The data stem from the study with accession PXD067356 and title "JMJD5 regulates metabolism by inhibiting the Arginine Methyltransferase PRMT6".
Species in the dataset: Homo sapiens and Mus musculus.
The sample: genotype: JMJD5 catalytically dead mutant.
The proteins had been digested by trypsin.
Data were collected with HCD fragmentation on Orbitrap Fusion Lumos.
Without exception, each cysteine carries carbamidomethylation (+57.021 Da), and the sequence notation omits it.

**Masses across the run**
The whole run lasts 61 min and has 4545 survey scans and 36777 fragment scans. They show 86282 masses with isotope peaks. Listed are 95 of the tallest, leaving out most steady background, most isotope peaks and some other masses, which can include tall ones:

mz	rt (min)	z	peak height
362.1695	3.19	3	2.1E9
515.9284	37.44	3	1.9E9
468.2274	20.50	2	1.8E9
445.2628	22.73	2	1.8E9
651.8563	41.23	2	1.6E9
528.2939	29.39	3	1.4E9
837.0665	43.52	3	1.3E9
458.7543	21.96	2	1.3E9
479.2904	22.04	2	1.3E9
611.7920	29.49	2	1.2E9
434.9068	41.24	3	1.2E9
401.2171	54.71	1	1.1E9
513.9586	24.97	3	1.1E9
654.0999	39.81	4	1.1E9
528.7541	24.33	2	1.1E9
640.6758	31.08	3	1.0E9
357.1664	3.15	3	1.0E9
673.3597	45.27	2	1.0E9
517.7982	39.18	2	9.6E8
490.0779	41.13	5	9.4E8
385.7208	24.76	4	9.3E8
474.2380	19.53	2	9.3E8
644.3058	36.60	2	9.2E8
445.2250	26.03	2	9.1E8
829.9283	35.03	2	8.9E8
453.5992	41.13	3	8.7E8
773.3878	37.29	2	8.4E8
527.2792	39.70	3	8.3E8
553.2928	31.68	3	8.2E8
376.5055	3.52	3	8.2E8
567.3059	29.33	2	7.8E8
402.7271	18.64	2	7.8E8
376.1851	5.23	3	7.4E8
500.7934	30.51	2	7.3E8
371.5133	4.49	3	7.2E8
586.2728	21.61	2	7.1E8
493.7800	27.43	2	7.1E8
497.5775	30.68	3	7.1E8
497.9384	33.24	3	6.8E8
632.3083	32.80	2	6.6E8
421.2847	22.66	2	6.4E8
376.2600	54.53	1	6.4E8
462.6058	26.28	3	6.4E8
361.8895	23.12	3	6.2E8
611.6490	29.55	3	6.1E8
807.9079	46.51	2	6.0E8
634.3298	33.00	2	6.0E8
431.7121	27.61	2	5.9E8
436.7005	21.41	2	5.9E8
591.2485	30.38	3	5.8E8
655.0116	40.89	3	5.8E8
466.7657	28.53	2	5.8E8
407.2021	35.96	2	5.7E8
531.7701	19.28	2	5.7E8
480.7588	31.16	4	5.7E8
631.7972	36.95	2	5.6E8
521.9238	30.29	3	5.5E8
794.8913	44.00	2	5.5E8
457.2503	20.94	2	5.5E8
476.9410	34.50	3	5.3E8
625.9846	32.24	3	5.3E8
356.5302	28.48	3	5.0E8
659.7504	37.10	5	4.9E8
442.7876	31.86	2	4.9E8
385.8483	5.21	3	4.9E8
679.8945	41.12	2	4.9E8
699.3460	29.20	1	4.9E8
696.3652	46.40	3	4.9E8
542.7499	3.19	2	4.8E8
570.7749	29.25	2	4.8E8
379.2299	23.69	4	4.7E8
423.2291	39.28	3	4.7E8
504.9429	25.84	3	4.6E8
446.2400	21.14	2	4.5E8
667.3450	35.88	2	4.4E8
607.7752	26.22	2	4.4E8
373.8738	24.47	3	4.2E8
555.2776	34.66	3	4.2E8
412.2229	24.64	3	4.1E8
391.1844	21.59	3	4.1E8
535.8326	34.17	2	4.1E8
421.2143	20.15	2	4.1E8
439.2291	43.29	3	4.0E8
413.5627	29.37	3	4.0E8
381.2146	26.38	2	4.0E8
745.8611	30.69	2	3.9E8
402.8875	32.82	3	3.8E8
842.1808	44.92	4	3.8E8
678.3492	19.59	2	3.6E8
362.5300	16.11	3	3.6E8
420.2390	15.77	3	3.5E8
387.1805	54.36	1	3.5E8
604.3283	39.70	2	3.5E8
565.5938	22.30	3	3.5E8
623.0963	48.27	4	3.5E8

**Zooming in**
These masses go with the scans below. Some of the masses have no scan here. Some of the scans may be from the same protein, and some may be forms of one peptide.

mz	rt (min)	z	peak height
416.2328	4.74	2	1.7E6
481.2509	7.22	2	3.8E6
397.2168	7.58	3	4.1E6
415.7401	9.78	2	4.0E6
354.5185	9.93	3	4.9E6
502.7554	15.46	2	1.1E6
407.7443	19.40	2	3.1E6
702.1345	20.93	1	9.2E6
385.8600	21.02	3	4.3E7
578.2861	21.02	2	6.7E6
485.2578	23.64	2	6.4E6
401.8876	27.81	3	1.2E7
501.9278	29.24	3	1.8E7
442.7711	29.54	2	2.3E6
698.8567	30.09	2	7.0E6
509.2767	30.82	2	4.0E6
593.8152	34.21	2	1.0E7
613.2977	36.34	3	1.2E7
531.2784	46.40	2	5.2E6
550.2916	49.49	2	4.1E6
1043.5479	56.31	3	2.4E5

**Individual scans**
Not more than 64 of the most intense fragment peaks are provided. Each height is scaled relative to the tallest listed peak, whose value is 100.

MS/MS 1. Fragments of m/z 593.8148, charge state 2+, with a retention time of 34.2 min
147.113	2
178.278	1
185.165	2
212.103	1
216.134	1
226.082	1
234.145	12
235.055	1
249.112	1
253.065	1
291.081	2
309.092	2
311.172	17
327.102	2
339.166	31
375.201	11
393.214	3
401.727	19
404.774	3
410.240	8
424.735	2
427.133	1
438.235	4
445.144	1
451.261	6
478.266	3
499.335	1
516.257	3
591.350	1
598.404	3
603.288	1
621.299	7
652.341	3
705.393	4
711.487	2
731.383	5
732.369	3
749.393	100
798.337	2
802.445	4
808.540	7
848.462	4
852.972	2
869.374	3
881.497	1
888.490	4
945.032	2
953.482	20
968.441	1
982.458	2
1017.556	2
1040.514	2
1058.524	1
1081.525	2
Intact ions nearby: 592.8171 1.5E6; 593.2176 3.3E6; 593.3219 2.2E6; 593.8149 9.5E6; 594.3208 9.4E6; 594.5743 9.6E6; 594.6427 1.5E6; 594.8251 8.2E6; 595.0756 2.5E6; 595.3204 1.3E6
Ions assigned: y1 147.113 | y2 234.145 | y5 652.341 | y6 749.393 | y6^2 375.201 | y7 848.462 | y7^2 424.735 | b2 226.082 | b3 339.166 | b4 438.235 | b8 953.482 | b9 1040.514 | y2-H2O 216.134 | y6-H2O 731.383 | y6-NH3 732.369 | a3 311.172 | a4 410.240 | internal PFRD 516.257 | internal PFRDS 603.288
Possible peptides: {"(pyro)-QNLVPFRDSK": "near certain"}
Source protein: Kinesin-like protein KIF20A (KIF20A, O95235)
Another precursor seems to contribute: AGEEVIAGPERENDVPLVVRPK/4 at m/z 594.32, with y4 499.335 | y5 598.404 | y6 711.487 | y7 808.540

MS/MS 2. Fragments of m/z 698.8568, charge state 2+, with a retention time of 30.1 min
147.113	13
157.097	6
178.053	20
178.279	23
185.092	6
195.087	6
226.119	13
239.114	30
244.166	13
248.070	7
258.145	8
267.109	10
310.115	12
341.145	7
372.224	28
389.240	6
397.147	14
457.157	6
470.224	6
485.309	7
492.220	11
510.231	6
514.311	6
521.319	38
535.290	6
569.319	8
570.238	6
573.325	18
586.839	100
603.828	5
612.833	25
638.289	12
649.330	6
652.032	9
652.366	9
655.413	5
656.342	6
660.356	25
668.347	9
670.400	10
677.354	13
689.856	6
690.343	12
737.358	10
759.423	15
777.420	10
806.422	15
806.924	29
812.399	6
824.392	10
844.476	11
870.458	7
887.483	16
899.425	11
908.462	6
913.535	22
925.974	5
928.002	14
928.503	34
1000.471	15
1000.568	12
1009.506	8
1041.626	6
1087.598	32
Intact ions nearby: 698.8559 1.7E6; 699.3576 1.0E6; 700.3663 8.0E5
Ions assigned: y1 147.113 | y3 389.240 | y5 573.325 | y6 660.356 | y7 759.423 | y8 887.483 | y9 1000.568 | y10 1087.598 | y11^2 612.833 | b2 310.115 | b3 397.147 | b4 510.231 | b5 638.289 | b6 737.358 | b7 824.392 | y2-H2O 258.145 | y8-NH3 870.458 | y11-H2O^2 603.828 | b4-H2O 492.220 | prec-H2O^2 689.856 | prec-NH3^2 690.343
Possible peptides: {"(carb)-EHSLQVSPSLEK": "very likely"}
Source protein: Kinesin-like protein KIF20A (KIF20A, O95235)

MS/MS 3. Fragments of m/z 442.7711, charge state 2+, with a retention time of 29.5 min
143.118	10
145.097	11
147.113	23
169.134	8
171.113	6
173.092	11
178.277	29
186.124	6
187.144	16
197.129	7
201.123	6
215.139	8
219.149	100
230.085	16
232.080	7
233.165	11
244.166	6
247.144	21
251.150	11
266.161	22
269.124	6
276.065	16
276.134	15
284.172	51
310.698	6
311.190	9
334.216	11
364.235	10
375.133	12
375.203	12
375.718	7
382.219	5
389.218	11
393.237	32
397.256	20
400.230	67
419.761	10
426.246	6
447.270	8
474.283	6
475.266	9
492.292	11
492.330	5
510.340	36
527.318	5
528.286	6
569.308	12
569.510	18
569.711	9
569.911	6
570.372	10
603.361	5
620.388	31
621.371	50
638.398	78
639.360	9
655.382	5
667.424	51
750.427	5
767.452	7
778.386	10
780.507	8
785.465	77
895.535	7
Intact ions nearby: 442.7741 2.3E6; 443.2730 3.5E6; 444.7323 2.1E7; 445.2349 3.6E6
Ions assigned: y1 147.113 | y2 284.172 | y3 397.256 | y4 510.340 | y5 638.398 | y6 785.465 | y6^2 393.237 | b2 247.144 | b3 375.203 | y2-H2O 266.161 | y4-H2O 492.330 | y5-NH3 621.371 | y5-NH3^2 311.190 | a2 219.149 | internal LH 251.150 | internal FQ 276.134 | internal LLH 364.235 | internal FQL 389.218 | internal QLLH 492.292
Possible peptides: {"VFQLLHK": "near certain"}
Source protein: FYVE, RhoGEF and PH domain-containing protein 6 (FGD6, Q6ZV73) (or a close relative)

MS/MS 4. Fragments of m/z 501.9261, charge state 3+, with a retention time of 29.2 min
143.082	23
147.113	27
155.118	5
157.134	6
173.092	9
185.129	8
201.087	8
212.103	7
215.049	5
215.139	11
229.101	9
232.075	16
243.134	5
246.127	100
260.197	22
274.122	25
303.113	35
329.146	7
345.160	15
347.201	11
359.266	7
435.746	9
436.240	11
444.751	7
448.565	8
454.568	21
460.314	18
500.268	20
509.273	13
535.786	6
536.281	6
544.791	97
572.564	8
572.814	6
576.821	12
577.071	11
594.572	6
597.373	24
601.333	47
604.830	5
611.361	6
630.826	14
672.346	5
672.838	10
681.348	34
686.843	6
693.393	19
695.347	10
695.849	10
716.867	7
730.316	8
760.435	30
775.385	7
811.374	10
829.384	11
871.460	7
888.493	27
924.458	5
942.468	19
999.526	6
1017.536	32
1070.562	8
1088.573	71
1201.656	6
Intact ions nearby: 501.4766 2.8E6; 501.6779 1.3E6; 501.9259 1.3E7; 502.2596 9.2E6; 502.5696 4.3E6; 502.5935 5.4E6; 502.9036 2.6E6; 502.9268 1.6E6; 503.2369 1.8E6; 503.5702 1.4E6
Ions assigned: y1 147.113 | y2 260.197 | y3 359.266 | y4 460.314 | y5 597.373 | y6 760.435 | y7 888.493 | y7^2 444.751 | y8 1017.536 | y8^2 509.273 | y9 1088.573 | y9^2 544.791 | y10 1201.656 | y10^2 601.333 | y11^2 681.348 | y11^3 454.568 | y12^2 716.867 | b2 143.082 | b3 303.113 | y7-NH3 871.460 | y7-H2O^2 435.746 | y7-NH3^2 436.240 | y8-H2O 999.526 | y8-H2O^2 500.268 | y9-H2O 1070.562 | y9-H2O^2 535.786 | y9-NH3^2 536.281 | y11-H2O^2 672.346 | y11-NH3^2 672.838 | internal IA-CO 157.134 | internal AE-CO 173.092 | internal IA 185.129 | internal AE 201.087 | internal AC 232.075 | internal CI-CO 246.127 | internal CI 274.122 | internal AEQ 329.146 | internal ACI 345.160
Possible peptides: {"AACIAEQYHTVLK": "near certain"}
Source protein: Kinesin-like protein KIF20A (KIF20A, O95235)

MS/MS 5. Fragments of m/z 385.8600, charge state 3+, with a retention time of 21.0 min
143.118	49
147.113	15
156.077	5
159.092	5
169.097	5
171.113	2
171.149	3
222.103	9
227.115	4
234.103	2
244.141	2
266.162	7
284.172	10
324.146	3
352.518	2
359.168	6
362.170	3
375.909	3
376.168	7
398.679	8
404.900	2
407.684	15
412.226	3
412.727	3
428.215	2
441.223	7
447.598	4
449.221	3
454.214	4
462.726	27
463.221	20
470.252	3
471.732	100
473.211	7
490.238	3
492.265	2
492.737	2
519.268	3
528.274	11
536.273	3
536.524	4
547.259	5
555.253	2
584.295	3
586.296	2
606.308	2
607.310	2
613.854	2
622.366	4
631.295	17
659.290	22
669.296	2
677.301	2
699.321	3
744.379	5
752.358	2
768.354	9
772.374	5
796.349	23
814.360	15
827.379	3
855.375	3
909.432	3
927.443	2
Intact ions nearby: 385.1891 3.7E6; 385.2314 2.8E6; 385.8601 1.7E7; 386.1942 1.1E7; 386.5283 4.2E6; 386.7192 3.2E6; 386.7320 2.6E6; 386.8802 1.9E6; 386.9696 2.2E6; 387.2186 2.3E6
Ions assigned: y1 147.113 | y2 284.172 | y3 470.252 | y4 584.295 | y5 699.321 | y6^2 428.215 | y7^2 471.732 | y8^2 528.274 | y8^3 352.518 | y2-H2O 266.162 | y3-NH3^2 227.115 | y7-H2O^2 462.726 | y7-NH3^2 463.221 | y8-H2O^2 519.268 | b5-NH3 555.253 | b6-NH3 669.296 | b7-NH3 855.375 | internal SR 244.141 | internal WH 324.146 | internal SRD 359.168 | internal SRDN 473.211 | W immonium 159.092
Possible peptides: {"(carb)-GISRDNWHK": "very likely"}
Source protein: Small ribosomal subunit protein eS8 (RPS8, P62241)

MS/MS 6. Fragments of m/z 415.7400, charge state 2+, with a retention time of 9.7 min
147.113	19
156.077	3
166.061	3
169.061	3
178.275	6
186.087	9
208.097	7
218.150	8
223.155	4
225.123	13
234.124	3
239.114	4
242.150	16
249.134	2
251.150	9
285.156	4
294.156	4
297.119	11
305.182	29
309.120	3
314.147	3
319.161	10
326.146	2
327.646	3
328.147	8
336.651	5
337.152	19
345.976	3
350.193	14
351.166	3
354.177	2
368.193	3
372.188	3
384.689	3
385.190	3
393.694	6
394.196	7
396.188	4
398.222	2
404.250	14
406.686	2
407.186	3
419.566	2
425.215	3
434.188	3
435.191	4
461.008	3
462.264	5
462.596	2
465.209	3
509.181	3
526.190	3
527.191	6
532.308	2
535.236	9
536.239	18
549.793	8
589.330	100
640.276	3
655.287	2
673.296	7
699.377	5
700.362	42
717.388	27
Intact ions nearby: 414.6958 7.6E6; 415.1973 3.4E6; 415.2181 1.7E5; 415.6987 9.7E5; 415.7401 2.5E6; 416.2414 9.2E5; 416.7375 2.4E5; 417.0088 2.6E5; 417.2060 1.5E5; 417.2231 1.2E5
Ions assigned: y1 147.113 | y2 218.150 | y3 305.182 | y4 404.250 | y5 532.308 | y6 589.330 | y7 717.388 | b2 242.150 | y7-H2O 699.377 | y7-NH3 700.362 | y7-H2O^2 350.193 | b2-NH3 225.123 | internal QG 186.087 | internal GQV 285.156 | internal QGQ 314.147 | internal GQVS 372.188
Possible peptides: {"LQGQVSAK": "near certain"}
Source protein: Kinesin-like protein KIF20A (KIF20A, O95235)

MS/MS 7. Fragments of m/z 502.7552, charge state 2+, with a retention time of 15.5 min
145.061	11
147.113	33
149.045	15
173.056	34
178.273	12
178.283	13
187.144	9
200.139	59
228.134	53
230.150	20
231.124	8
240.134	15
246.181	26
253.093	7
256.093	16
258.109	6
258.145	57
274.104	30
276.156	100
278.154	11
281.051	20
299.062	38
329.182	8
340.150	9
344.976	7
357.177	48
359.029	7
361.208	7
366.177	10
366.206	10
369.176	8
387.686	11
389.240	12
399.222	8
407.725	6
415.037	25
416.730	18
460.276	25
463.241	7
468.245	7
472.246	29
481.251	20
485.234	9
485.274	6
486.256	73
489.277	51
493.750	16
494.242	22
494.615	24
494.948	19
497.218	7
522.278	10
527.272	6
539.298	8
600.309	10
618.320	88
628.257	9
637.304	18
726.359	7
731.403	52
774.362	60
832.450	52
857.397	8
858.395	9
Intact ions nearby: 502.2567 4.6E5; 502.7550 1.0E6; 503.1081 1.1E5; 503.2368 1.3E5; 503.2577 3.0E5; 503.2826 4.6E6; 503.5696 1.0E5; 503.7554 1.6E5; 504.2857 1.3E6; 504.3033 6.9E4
Ions assigned: y1 147.113 | y2 276.156 | y4 489.277 | y5 618.320 | y6 731.403 | y6^2 366.206 | y7 832.450 | y7^2 416.730 | b1 173.056 | b2 274.104 | b7 858.395 | y2-H2O 258.145 | y5-H2O 600.309 | y7-H2O^2 407.725 | b2-H2O 256.093 | b3-H2O 369.176 | a1 145.061 | prec-H2O^2 493.750 | prec-NH3^2 494.242
Possible peptides: {"(carb)-ETLEGREK": "very likely"}
Source protein: Mediator of RNA polymerase II transcription subunit 27 (MED27, Q6P2C8)

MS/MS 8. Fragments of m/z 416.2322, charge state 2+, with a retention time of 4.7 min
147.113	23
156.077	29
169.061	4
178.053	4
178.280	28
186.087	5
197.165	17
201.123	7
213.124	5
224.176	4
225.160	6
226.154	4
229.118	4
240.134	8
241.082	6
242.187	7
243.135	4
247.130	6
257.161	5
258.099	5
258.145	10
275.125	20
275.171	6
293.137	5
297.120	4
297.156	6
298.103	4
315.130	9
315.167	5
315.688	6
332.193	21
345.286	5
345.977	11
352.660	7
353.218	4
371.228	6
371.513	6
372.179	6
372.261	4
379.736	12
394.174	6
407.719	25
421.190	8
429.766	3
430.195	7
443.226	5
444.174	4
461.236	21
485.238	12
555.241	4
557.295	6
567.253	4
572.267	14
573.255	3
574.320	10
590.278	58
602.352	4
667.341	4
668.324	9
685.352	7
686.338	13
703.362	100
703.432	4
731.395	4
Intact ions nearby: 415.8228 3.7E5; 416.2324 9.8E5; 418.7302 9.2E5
Ions assigned: y1 147.113 | y2 275.171 | y3 332.193 | y4 461.236 | y5 590.278 | y6 703.362 | b2 242.187 | b3 371.228 | b5 557.295 | b6 685.352 | y2-H2O 257.161 | y2-NH3 258.145 | y3-NH3 315.167 | y4-H2O 443.226 | y5-H2O 572.267 | y5-NH3 573.255 | y6-NH3 686.338 | b2-H2O 224.176 | b2-NH3 225.160 | b3-H2O 353.218 | b6-H2O 667.341 | b6-NH3 668.324 | prec-NH3^2 407.719 | internal GQ 186.087 | internal LE 243.135 | internal EGQ-H2O 297.120 | internal EGQ 315.130 | internal LEE 372.179 | internal EEGQ 444.174
Possible peptides: {"KLEEGQK": "near certain"}
Source protein: Kinesin-like protein KIF20A (KIF20A, O95235) (or a close relative)

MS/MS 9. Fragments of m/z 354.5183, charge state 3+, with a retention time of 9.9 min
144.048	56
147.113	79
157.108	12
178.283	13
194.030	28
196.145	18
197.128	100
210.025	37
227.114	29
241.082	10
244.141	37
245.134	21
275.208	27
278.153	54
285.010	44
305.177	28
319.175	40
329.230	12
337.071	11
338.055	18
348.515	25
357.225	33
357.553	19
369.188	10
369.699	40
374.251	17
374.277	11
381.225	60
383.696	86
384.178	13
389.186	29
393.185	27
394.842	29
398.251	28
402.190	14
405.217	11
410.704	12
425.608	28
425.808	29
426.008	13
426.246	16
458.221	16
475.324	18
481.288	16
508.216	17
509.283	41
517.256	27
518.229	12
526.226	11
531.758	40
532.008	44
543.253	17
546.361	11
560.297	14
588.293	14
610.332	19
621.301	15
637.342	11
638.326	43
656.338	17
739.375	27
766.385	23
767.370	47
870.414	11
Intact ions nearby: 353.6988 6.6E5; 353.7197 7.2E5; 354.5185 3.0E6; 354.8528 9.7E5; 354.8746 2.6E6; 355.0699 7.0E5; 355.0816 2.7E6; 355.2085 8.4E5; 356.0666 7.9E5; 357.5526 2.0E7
Ions assigned: y1 147.113 | y2 278.153 | y6^2 410.704 | b3 398.251 | b7^2 458.221 | y3-H2O 389.186 | y4-H2O 518.229 | y6-NH3^2 402.190 | b3-NH3 381.225 | b4-NH3 509.283 | b5-H2O 637.342 | b5-NH3 638.326 | b5-H2O^2 319.175 | b6-H2O 766.385 | b6-NH3 767.370 | b6-H2O^2 383.696 | prec-H2O^3 348.515 | internal RQEE 543.253
Possible peptides: {"QIRQEEMK": "very likely"}
Source protein: Kinesin-like protein KIF20A (KIF20A, O95235)
Another precursor seems to contribute: SRICATVKK/3 at m/z 354.87, with b2 244.141 | y2 275.208 | b3 357.225 | y3 374.277 | y4 475.324 | b4 517.256 | y5 546.361 | b5 588.293

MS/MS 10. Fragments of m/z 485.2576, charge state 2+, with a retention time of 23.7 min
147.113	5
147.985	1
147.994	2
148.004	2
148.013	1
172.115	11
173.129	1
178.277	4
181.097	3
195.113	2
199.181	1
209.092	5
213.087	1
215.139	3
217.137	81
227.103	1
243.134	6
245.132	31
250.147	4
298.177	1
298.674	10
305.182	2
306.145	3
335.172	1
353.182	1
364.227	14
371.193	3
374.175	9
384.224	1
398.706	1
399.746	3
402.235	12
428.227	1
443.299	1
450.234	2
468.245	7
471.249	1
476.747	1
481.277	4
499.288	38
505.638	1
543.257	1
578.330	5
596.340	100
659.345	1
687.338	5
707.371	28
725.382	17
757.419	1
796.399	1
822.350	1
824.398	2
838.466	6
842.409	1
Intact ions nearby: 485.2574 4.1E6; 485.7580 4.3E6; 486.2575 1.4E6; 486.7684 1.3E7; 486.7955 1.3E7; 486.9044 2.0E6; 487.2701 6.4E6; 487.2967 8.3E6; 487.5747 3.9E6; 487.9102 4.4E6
Ions assigned: y1 147.113 | y3 305.182 | y4 402.235 | y5 499.288 | y5^2 250.147 | y6 596.340 | y6^2 298.674 | y7 725.382 | y8 838.466 | b2 245.132 | b3 374.175 | y4-H2O 384.224 | y5-H2O 481.277 | y6-H2O 578.330 | y7-H2O 707.371 | a2 217.137 | prec-NH3^2 476.747 | internal PP 195.113 | internal EP-H2O 209.092 | internal LE-CO 215.139 | internal EP 227.103 | internal LE 243.134 | internal PPSA 353.182 | internal PPPSA 450.234
Possible peptides: {"MLEPPPSAK": "near certain"}
Source protein: Kinesin-like protein KIF20A (KIF20A, O95235)

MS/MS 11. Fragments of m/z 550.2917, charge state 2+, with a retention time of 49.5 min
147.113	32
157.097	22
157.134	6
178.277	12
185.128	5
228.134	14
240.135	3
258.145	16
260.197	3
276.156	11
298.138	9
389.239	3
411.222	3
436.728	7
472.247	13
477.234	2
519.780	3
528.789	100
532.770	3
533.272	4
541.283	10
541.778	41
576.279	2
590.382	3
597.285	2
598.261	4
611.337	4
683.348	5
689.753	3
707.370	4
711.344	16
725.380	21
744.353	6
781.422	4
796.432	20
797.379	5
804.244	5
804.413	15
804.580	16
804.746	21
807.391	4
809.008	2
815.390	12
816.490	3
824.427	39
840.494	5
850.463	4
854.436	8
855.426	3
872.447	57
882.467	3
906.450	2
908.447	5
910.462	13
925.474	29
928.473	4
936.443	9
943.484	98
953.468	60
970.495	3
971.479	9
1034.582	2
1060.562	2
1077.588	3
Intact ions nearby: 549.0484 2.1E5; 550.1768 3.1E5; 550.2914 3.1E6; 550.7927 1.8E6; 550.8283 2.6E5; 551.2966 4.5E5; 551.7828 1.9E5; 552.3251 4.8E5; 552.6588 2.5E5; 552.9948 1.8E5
Ions assigned: nothing assigned
Possible peptides: no reliable match

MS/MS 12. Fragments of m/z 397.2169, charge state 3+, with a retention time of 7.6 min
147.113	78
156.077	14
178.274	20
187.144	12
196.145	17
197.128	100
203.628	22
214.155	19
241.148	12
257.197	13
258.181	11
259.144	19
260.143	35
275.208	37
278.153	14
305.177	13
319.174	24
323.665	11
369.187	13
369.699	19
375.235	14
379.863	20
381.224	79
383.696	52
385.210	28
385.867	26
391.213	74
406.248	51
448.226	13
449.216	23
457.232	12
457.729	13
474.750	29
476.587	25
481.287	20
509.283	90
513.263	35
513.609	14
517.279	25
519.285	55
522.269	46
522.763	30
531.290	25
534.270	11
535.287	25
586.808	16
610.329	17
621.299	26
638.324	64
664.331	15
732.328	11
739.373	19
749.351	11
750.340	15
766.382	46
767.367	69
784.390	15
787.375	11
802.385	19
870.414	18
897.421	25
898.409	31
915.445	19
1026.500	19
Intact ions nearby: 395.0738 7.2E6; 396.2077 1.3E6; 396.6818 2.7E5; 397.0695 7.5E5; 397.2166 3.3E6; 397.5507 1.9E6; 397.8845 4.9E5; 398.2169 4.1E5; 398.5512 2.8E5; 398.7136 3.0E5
Compared with scan 9, this peptide measures about 128.10 Da heavier. The peaks in common include scan 9's y1. Shifted by that mass, divided by the ion's charge: that scan's b7^2 to 522.269 (b8^2 here), y2 to 406.248 (y3 here), y6^2 to 474.750 (y7^2 here).
Ions assigned: y1 147.113 | y2 275.208 | y3 406.248 | y3^2 203.628 | y4 535.287 | y5 664.331 | y7^2 474.750 | y8^2 531.290 | b6 784.390 | b8^2 522.269 | y2-H2O 257.197 | y2-NH3 258.181 | y4-H2O 517.279 | y4-H2O^2 259.144 | y5-H2O^2 323.665 | b3-NH3 381.224 | b4-NH3 509.283 | b5-NH3 638.324 | b5-H2O^2 319.174 | b6-H2O 766.382 | b6-NH3 767.367 | b6-H2O^2 383.696 | b7-H2O 897.421 | b7-NH3 898.409 | b7-H2O^2 449.216 | b8-NH3 1026.500 | b8-H2O^2 513.263 | a2 214.155 | prec-H2O^3 391.213 | internal MK 260.143
Possible peptides: {"QIRQEEMKK": "near certain"}
Source protein: Kinesin-like protein KIF20A (KIF20A, O95235)

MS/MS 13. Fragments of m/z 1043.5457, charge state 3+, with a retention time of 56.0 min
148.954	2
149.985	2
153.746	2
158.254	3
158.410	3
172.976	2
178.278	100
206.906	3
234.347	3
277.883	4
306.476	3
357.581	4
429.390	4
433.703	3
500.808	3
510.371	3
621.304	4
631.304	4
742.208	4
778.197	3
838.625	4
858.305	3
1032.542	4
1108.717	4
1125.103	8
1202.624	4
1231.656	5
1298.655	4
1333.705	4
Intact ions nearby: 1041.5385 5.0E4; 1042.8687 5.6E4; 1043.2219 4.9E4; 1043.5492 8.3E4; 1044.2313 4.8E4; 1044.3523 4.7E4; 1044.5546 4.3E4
Ions assigned: nothing assigned
Possible peptides: none found

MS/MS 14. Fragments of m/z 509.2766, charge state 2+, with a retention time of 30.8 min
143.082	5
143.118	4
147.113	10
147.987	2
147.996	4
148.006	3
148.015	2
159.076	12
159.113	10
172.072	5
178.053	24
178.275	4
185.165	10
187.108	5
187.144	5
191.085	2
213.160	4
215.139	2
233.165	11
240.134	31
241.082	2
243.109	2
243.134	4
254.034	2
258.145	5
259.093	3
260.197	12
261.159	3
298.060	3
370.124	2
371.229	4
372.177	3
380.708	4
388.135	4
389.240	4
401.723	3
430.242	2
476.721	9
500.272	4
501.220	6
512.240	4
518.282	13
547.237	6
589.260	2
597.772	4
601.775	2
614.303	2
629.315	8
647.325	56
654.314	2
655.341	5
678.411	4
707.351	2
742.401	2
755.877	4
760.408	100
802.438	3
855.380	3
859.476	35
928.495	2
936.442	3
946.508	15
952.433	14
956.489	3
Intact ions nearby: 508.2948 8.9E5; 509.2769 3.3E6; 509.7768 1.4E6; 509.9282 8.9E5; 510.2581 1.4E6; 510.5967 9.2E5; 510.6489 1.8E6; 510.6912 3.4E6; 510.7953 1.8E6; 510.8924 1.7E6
Ions assigned: y1 147.113 | y2 260.197 | y3 389.240 | y4 518.282 | y5 647.325 | y6 760.408 | y6^2 380.708 | y7 859.476 | y7^2 430.242 | y8 946.508 | b2 159.076 | b3 258.145 | b4 371.229 | b5 500.272 | b6 629.315 | y6-H2O 742.401 | y8-H2O 928.495 | b3-H2O 240.134 | internal SV-CO 159.113 | internal VL-CO 185.165 | internal SV 187.108 | internal VL 213.160 | internal LE-CO 215.139 | internal EE-H2O 241.082 | internal LE 243.134 | internal EE 259.093 | internal EEE-H2O 370.124 | internal LEE 372.177 | internal EEE 388.135 | internal LEEE 501.220
Possible peptides: {"ASVLEEELK": "near certain"}
Source protein: FYVE, RhoGEF and PH domain-containing protein 6 (FGD6, Q6ZV73)

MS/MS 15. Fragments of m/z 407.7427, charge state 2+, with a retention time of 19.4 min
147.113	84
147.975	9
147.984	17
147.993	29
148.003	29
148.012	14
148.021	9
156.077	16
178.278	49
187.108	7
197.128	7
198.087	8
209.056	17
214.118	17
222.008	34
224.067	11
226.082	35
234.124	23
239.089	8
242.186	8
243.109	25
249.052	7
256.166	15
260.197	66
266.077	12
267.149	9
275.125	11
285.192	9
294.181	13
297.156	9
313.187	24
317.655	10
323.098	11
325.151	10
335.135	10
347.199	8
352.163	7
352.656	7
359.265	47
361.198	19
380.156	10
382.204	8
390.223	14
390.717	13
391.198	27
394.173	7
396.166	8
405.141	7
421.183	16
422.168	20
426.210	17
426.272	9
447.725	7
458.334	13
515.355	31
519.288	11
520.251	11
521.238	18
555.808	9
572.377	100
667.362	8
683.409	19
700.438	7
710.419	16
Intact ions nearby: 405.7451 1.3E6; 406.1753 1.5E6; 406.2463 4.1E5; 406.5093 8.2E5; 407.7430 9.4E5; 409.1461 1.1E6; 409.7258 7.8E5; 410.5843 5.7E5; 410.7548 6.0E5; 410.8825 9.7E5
Ions assigned: y1 147.113 | y2 260.197 | y3 359.265 | y4 458.334 | y5 515.355 | y6 572.377 | y7 700.438 | b2 243.109 | y2-H2O 242.186 | y7-NH3 683.409 | b2-NH3 226.082 | internal GGV 214.118 | internal GVV 256.166 | internal GGVV 313.187
Possible peptides: {"NQGGVVLK": "near certain"}
Source protein: FYVE, RhoGEF and PH domain-containing protein 6 (FGD6, Q6ZV73)

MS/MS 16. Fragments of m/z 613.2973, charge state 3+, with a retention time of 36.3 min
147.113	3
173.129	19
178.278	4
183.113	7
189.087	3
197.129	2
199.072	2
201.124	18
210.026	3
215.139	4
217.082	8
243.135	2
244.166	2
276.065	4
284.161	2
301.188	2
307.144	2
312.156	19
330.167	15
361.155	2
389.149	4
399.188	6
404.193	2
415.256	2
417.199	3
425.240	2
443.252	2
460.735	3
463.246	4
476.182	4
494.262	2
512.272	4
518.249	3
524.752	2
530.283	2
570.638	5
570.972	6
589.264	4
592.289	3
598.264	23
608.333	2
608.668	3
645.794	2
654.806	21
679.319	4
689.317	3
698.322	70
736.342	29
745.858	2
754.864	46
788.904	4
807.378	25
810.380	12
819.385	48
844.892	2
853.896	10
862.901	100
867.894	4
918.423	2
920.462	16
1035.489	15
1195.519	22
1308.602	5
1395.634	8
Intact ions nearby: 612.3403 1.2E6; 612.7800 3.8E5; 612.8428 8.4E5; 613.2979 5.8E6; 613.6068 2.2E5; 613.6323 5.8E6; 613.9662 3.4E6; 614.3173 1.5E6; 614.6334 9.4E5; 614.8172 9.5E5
Ions assigned: y1 147.113 | y2 307.144 | y3 463.246 | y4 592.289 | y5 679.319 | y6 736.342 | y7 807.378 | y7^2 404.193 | y8 920.462 | y8^2 460.735 | y9 1035.489 | y9^2 518.249 | y10 1195.519 | y10^2 598.264 | y11 1308.602 | y11^2 654.806 | y12 1395.634 | y12^2 698.322 | y13^2 754.864 | y14^2 819.385 | y15^2 862.901 | b2 201.124 | b3 330.167 | b4 443.252 | b5 530.283 | b8 918.423 | y10-H2O^2 589.264 | y12-H2O^2 689.317 | y13-H2O^2 745.858 | y14-H2O^2 810.380 | y15-H2O^2 853.896 | b2-H2O 183.113 | b3-H2O 312.156 | b4-H2O 425.240 | b5-H2O 512.272 | a2 173.129 | a4 415.256 | internal SE-CO 189.087 | internal SE-H2O 199.072 | internal EL-CO 215.139 | internal SE 217.082 | internal EL 243.135 | internal CD 276.065 | internal SLC 361.155 | internal LCD 389.149 | internal SELS 417.199 | internal SLCD 476.182
Possible peptides: {"ISELSLCDLAGSERCK": "near certain"}
Source protein: Kinesin-like protein KIF20A (KIF20A, O95235)

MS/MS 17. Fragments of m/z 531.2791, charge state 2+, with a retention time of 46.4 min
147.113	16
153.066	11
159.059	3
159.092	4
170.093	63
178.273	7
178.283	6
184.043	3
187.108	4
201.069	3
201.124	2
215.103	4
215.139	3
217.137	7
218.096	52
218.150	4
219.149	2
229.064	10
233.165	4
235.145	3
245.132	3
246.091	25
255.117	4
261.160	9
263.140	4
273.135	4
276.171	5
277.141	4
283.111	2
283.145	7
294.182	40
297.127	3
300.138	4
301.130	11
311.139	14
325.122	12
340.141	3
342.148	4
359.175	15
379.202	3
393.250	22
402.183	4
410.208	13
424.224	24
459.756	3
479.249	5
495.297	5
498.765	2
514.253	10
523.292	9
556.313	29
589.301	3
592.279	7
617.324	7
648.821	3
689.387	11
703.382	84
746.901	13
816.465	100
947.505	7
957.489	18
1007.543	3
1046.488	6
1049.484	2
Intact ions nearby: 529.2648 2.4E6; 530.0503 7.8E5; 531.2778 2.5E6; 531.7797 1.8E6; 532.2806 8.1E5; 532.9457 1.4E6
Ions assigned: y1 147.113 | y2 294.182 | y3 393.250 | y4 556.313 | y5 703.382 | y6 816.465 | y7 947.505 | b2 246.091 | b3 359.175 | y2-H2O 276.171 | b2-NH3 229.064 | b3-NH3 342.148 | a2 218.096 | internal ML-CO 217.137 | internal LF-CO 233.165 | internal YV-CO 235.145 | internal ML 245.132 | internal LF 261.160 | internal YV 263.140 | internal FY-CO 283.145 | internal FY 311.139 | internal FYV 410.208 | internal LFY 424.224 | internal LFYV 523.292
Possible peptides: {"NMLFYVFK": "near certain"}
Source protein: FYVE, RhoGEF and PH domain-containing protein 6 (FGD6, Q6ZV73)

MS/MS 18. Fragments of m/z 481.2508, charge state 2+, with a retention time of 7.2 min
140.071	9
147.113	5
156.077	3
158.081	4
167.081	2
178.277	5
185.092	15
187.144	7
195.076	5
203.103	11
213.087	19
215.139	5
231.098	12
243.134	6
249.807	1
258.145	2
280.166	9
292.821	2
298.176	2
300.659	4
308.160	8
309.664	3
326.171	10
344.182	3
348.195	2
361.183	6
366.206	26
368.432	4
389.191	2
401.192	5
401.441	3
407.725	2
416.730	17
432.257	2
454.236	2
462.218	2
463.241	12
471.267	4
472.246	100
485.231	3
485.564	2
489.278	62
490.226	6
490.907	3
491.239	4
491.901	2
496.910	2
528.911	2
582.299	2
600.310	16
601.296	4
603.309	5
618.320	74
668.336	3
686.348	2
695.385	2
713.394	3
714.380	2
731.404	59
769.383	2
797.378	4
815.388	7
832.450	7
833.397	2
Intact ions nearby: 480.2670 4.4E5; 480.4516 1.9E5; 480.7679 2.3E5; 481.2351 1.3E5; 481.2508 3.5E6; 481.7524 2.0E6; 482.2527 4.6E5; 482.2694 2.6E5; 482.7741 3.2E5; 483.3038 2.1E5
Against scan 7, this peptide measures about 43.01 Da lighter. Recurring here: scan 7's y1, y4, y5, y6, y6^2, y7 and y7^2. Moved by the same mass: that scan's b2 to 231.098, b7 to 815.388.
Ions assigned: y1 147.113 | y3 432.257 | y4 489.278 | y5 618.320 | y5^2 309.664 | y6 731.404 | y6^2 366.206 | y7 832.450 | y7^2 416.730 | b2 231.098 | b3 344.182 | b6 686.348 | b7 815.388 | y2-H2O 258.145 | y4-H2O 471.267 | y5-H2O 600.310 | y5-NH3 601.296 | y5-H2O^2 300.659 | y6-H2O 713.394 | y6-NH3 714.380 | y7-H2O^2 407.725 | b2-H2O 213.087 | b3-H2O 326.171 | b6-H2O 668.336 | b7-H2O 797.378 | a2 203.103 | prec-H2O^2 472.246 | internal TL-CO 187.144 | internal TL 215.139 | internal LE 243.134
Possible peptides: {"ETLEGREK": "near certain"}
Source protein: Mediator of RNA polymerase II transcription subunit 27 (MED27, Q6P2C8)

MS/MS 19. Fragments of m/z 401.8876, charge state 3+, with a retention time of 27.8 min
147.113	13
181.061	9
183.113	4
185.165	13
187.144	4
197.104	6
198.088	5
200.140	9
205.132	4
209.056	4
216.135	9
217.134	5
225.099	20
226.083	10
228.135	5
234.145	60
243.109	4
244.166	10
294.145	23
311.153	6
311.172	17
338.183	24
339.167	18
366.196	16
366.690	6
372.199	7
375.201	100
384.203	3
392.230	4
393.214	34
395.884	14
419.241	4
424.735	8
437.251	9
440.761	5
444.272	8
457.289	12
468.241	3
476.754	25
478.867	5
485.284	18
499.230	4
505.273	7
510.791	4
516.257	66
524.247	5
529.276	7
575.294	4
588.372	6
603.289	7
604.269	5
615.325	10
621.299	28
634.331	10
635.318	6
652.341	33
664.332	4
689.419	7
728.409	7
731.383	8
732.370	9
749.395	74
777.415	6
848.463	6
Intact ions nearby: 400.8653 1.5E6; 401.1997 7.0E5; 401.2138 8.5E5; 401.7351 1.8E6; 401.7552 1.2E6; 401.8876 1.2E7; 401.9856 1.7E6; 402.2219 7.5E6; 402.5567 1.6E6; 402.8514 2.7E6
Relative to scan 1, the neutral mass is about 17.03 Da heavier. The peaks in common include that scan's y1, y2, y5, y6, y6^2, y7 and y7^2. Moved by the same mass: scan 1's b2 to 243.109.
Ions assigned: y1 147.113 | y2 234.145 | y4 505.273 | y5 652.341 | y6 749.395 | y6^2 375.201 | y7 848.463 | y7^2 424.735 | b2 243.109 | b9^2 529.276 | y2-H2O 216.135 | y5-H2O 634.331 | y5-NH3 635.318 | y6-H2O 731.383 | y6-NH3 732.370 | y6-H2O^2 366.196 | y6-NH3^2 366.690 | b2-H2O 225.099 | b2-NH3 226.083 | b3-H2O 338.183 | b3-NH3 339.167 | b4-H2O 437.251 | b7-H2O^2 419.241 | b8-H2O^2 476.754 | prec-H2O^3 395.884 | internal NL-CO 200.140 | internal NL 228.135 | internal PFRD 516.257 | internal PFRDS 603.289
Possible peptides: {"QNLVPFRDSK": "near certain"}
Source protein: Kinesin-like protein KIF20A (KIF20A, O95235)

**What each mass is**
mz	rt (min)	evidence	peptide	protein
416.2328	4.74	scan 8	KLEEGQK	KIF20A (or a close relative)
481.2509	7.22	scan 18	ETLEGREK	MED27
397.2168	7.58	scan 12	QIRQEEMKK	KIF20A
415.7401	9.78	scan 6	LQGQVSAK	KIF20A
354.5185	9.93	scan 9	QIRQEEMK	KIF20A
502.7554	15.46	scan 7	(carb)-ETLEGREK	MED27
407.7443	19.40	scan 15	NQGGVVLK	FGD6
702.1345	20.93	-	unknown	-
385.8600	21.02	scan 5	(carb)-GISRDNWHK	RPS8
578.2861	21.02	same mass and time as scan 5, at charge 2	(carb)-GISRDNWHK	RPS8
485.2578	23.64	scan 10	MLEPPPSAK	KIF20A
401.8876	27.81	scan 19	QNLVPFRDSK	KIF20A
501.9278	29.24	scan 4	AACIAEQYHTVLK	KIF20A
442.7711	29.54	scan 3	VFQLLHK	FGD6 (or a close relative)
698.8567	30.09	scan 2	(carb)-EHSLQVSPSLEK	KIF20A
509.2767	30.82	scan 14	ASVLEEELK	FGD6
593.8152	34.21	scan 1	(pyro)-QNLVPFRDSK	KIF20A
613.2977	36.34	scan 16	ISELSLCDLAGSERCK	KIF20A
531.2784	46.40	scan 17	NMLFYVFK	FGD6
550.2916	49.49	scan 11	unknown	-
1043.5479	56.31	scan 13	unknown	-

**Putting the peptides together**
- Scans 1, 2, 4, 6, 8, 9, 10, 12, 16 and 19: 9 peptides of Kinesin-like protein KIF20A (KIF20A, O95235). These scans cover residues 216-224, 401-416, 454-463, 526-537, 716-724, 733-739 and 807-827 of its 890 residues. 1 of the peptides could also come from a close relative.
- Scans 3, 14, 15 and 17: 4 peptides of FYVE, RhoGEF and PH domain-containing protein 6 (FGD6, Q6ZV73). These scans cover residues 168-184 and 1396-1410 of its 1430 residues. 1 of the peptides could also come from a close relative.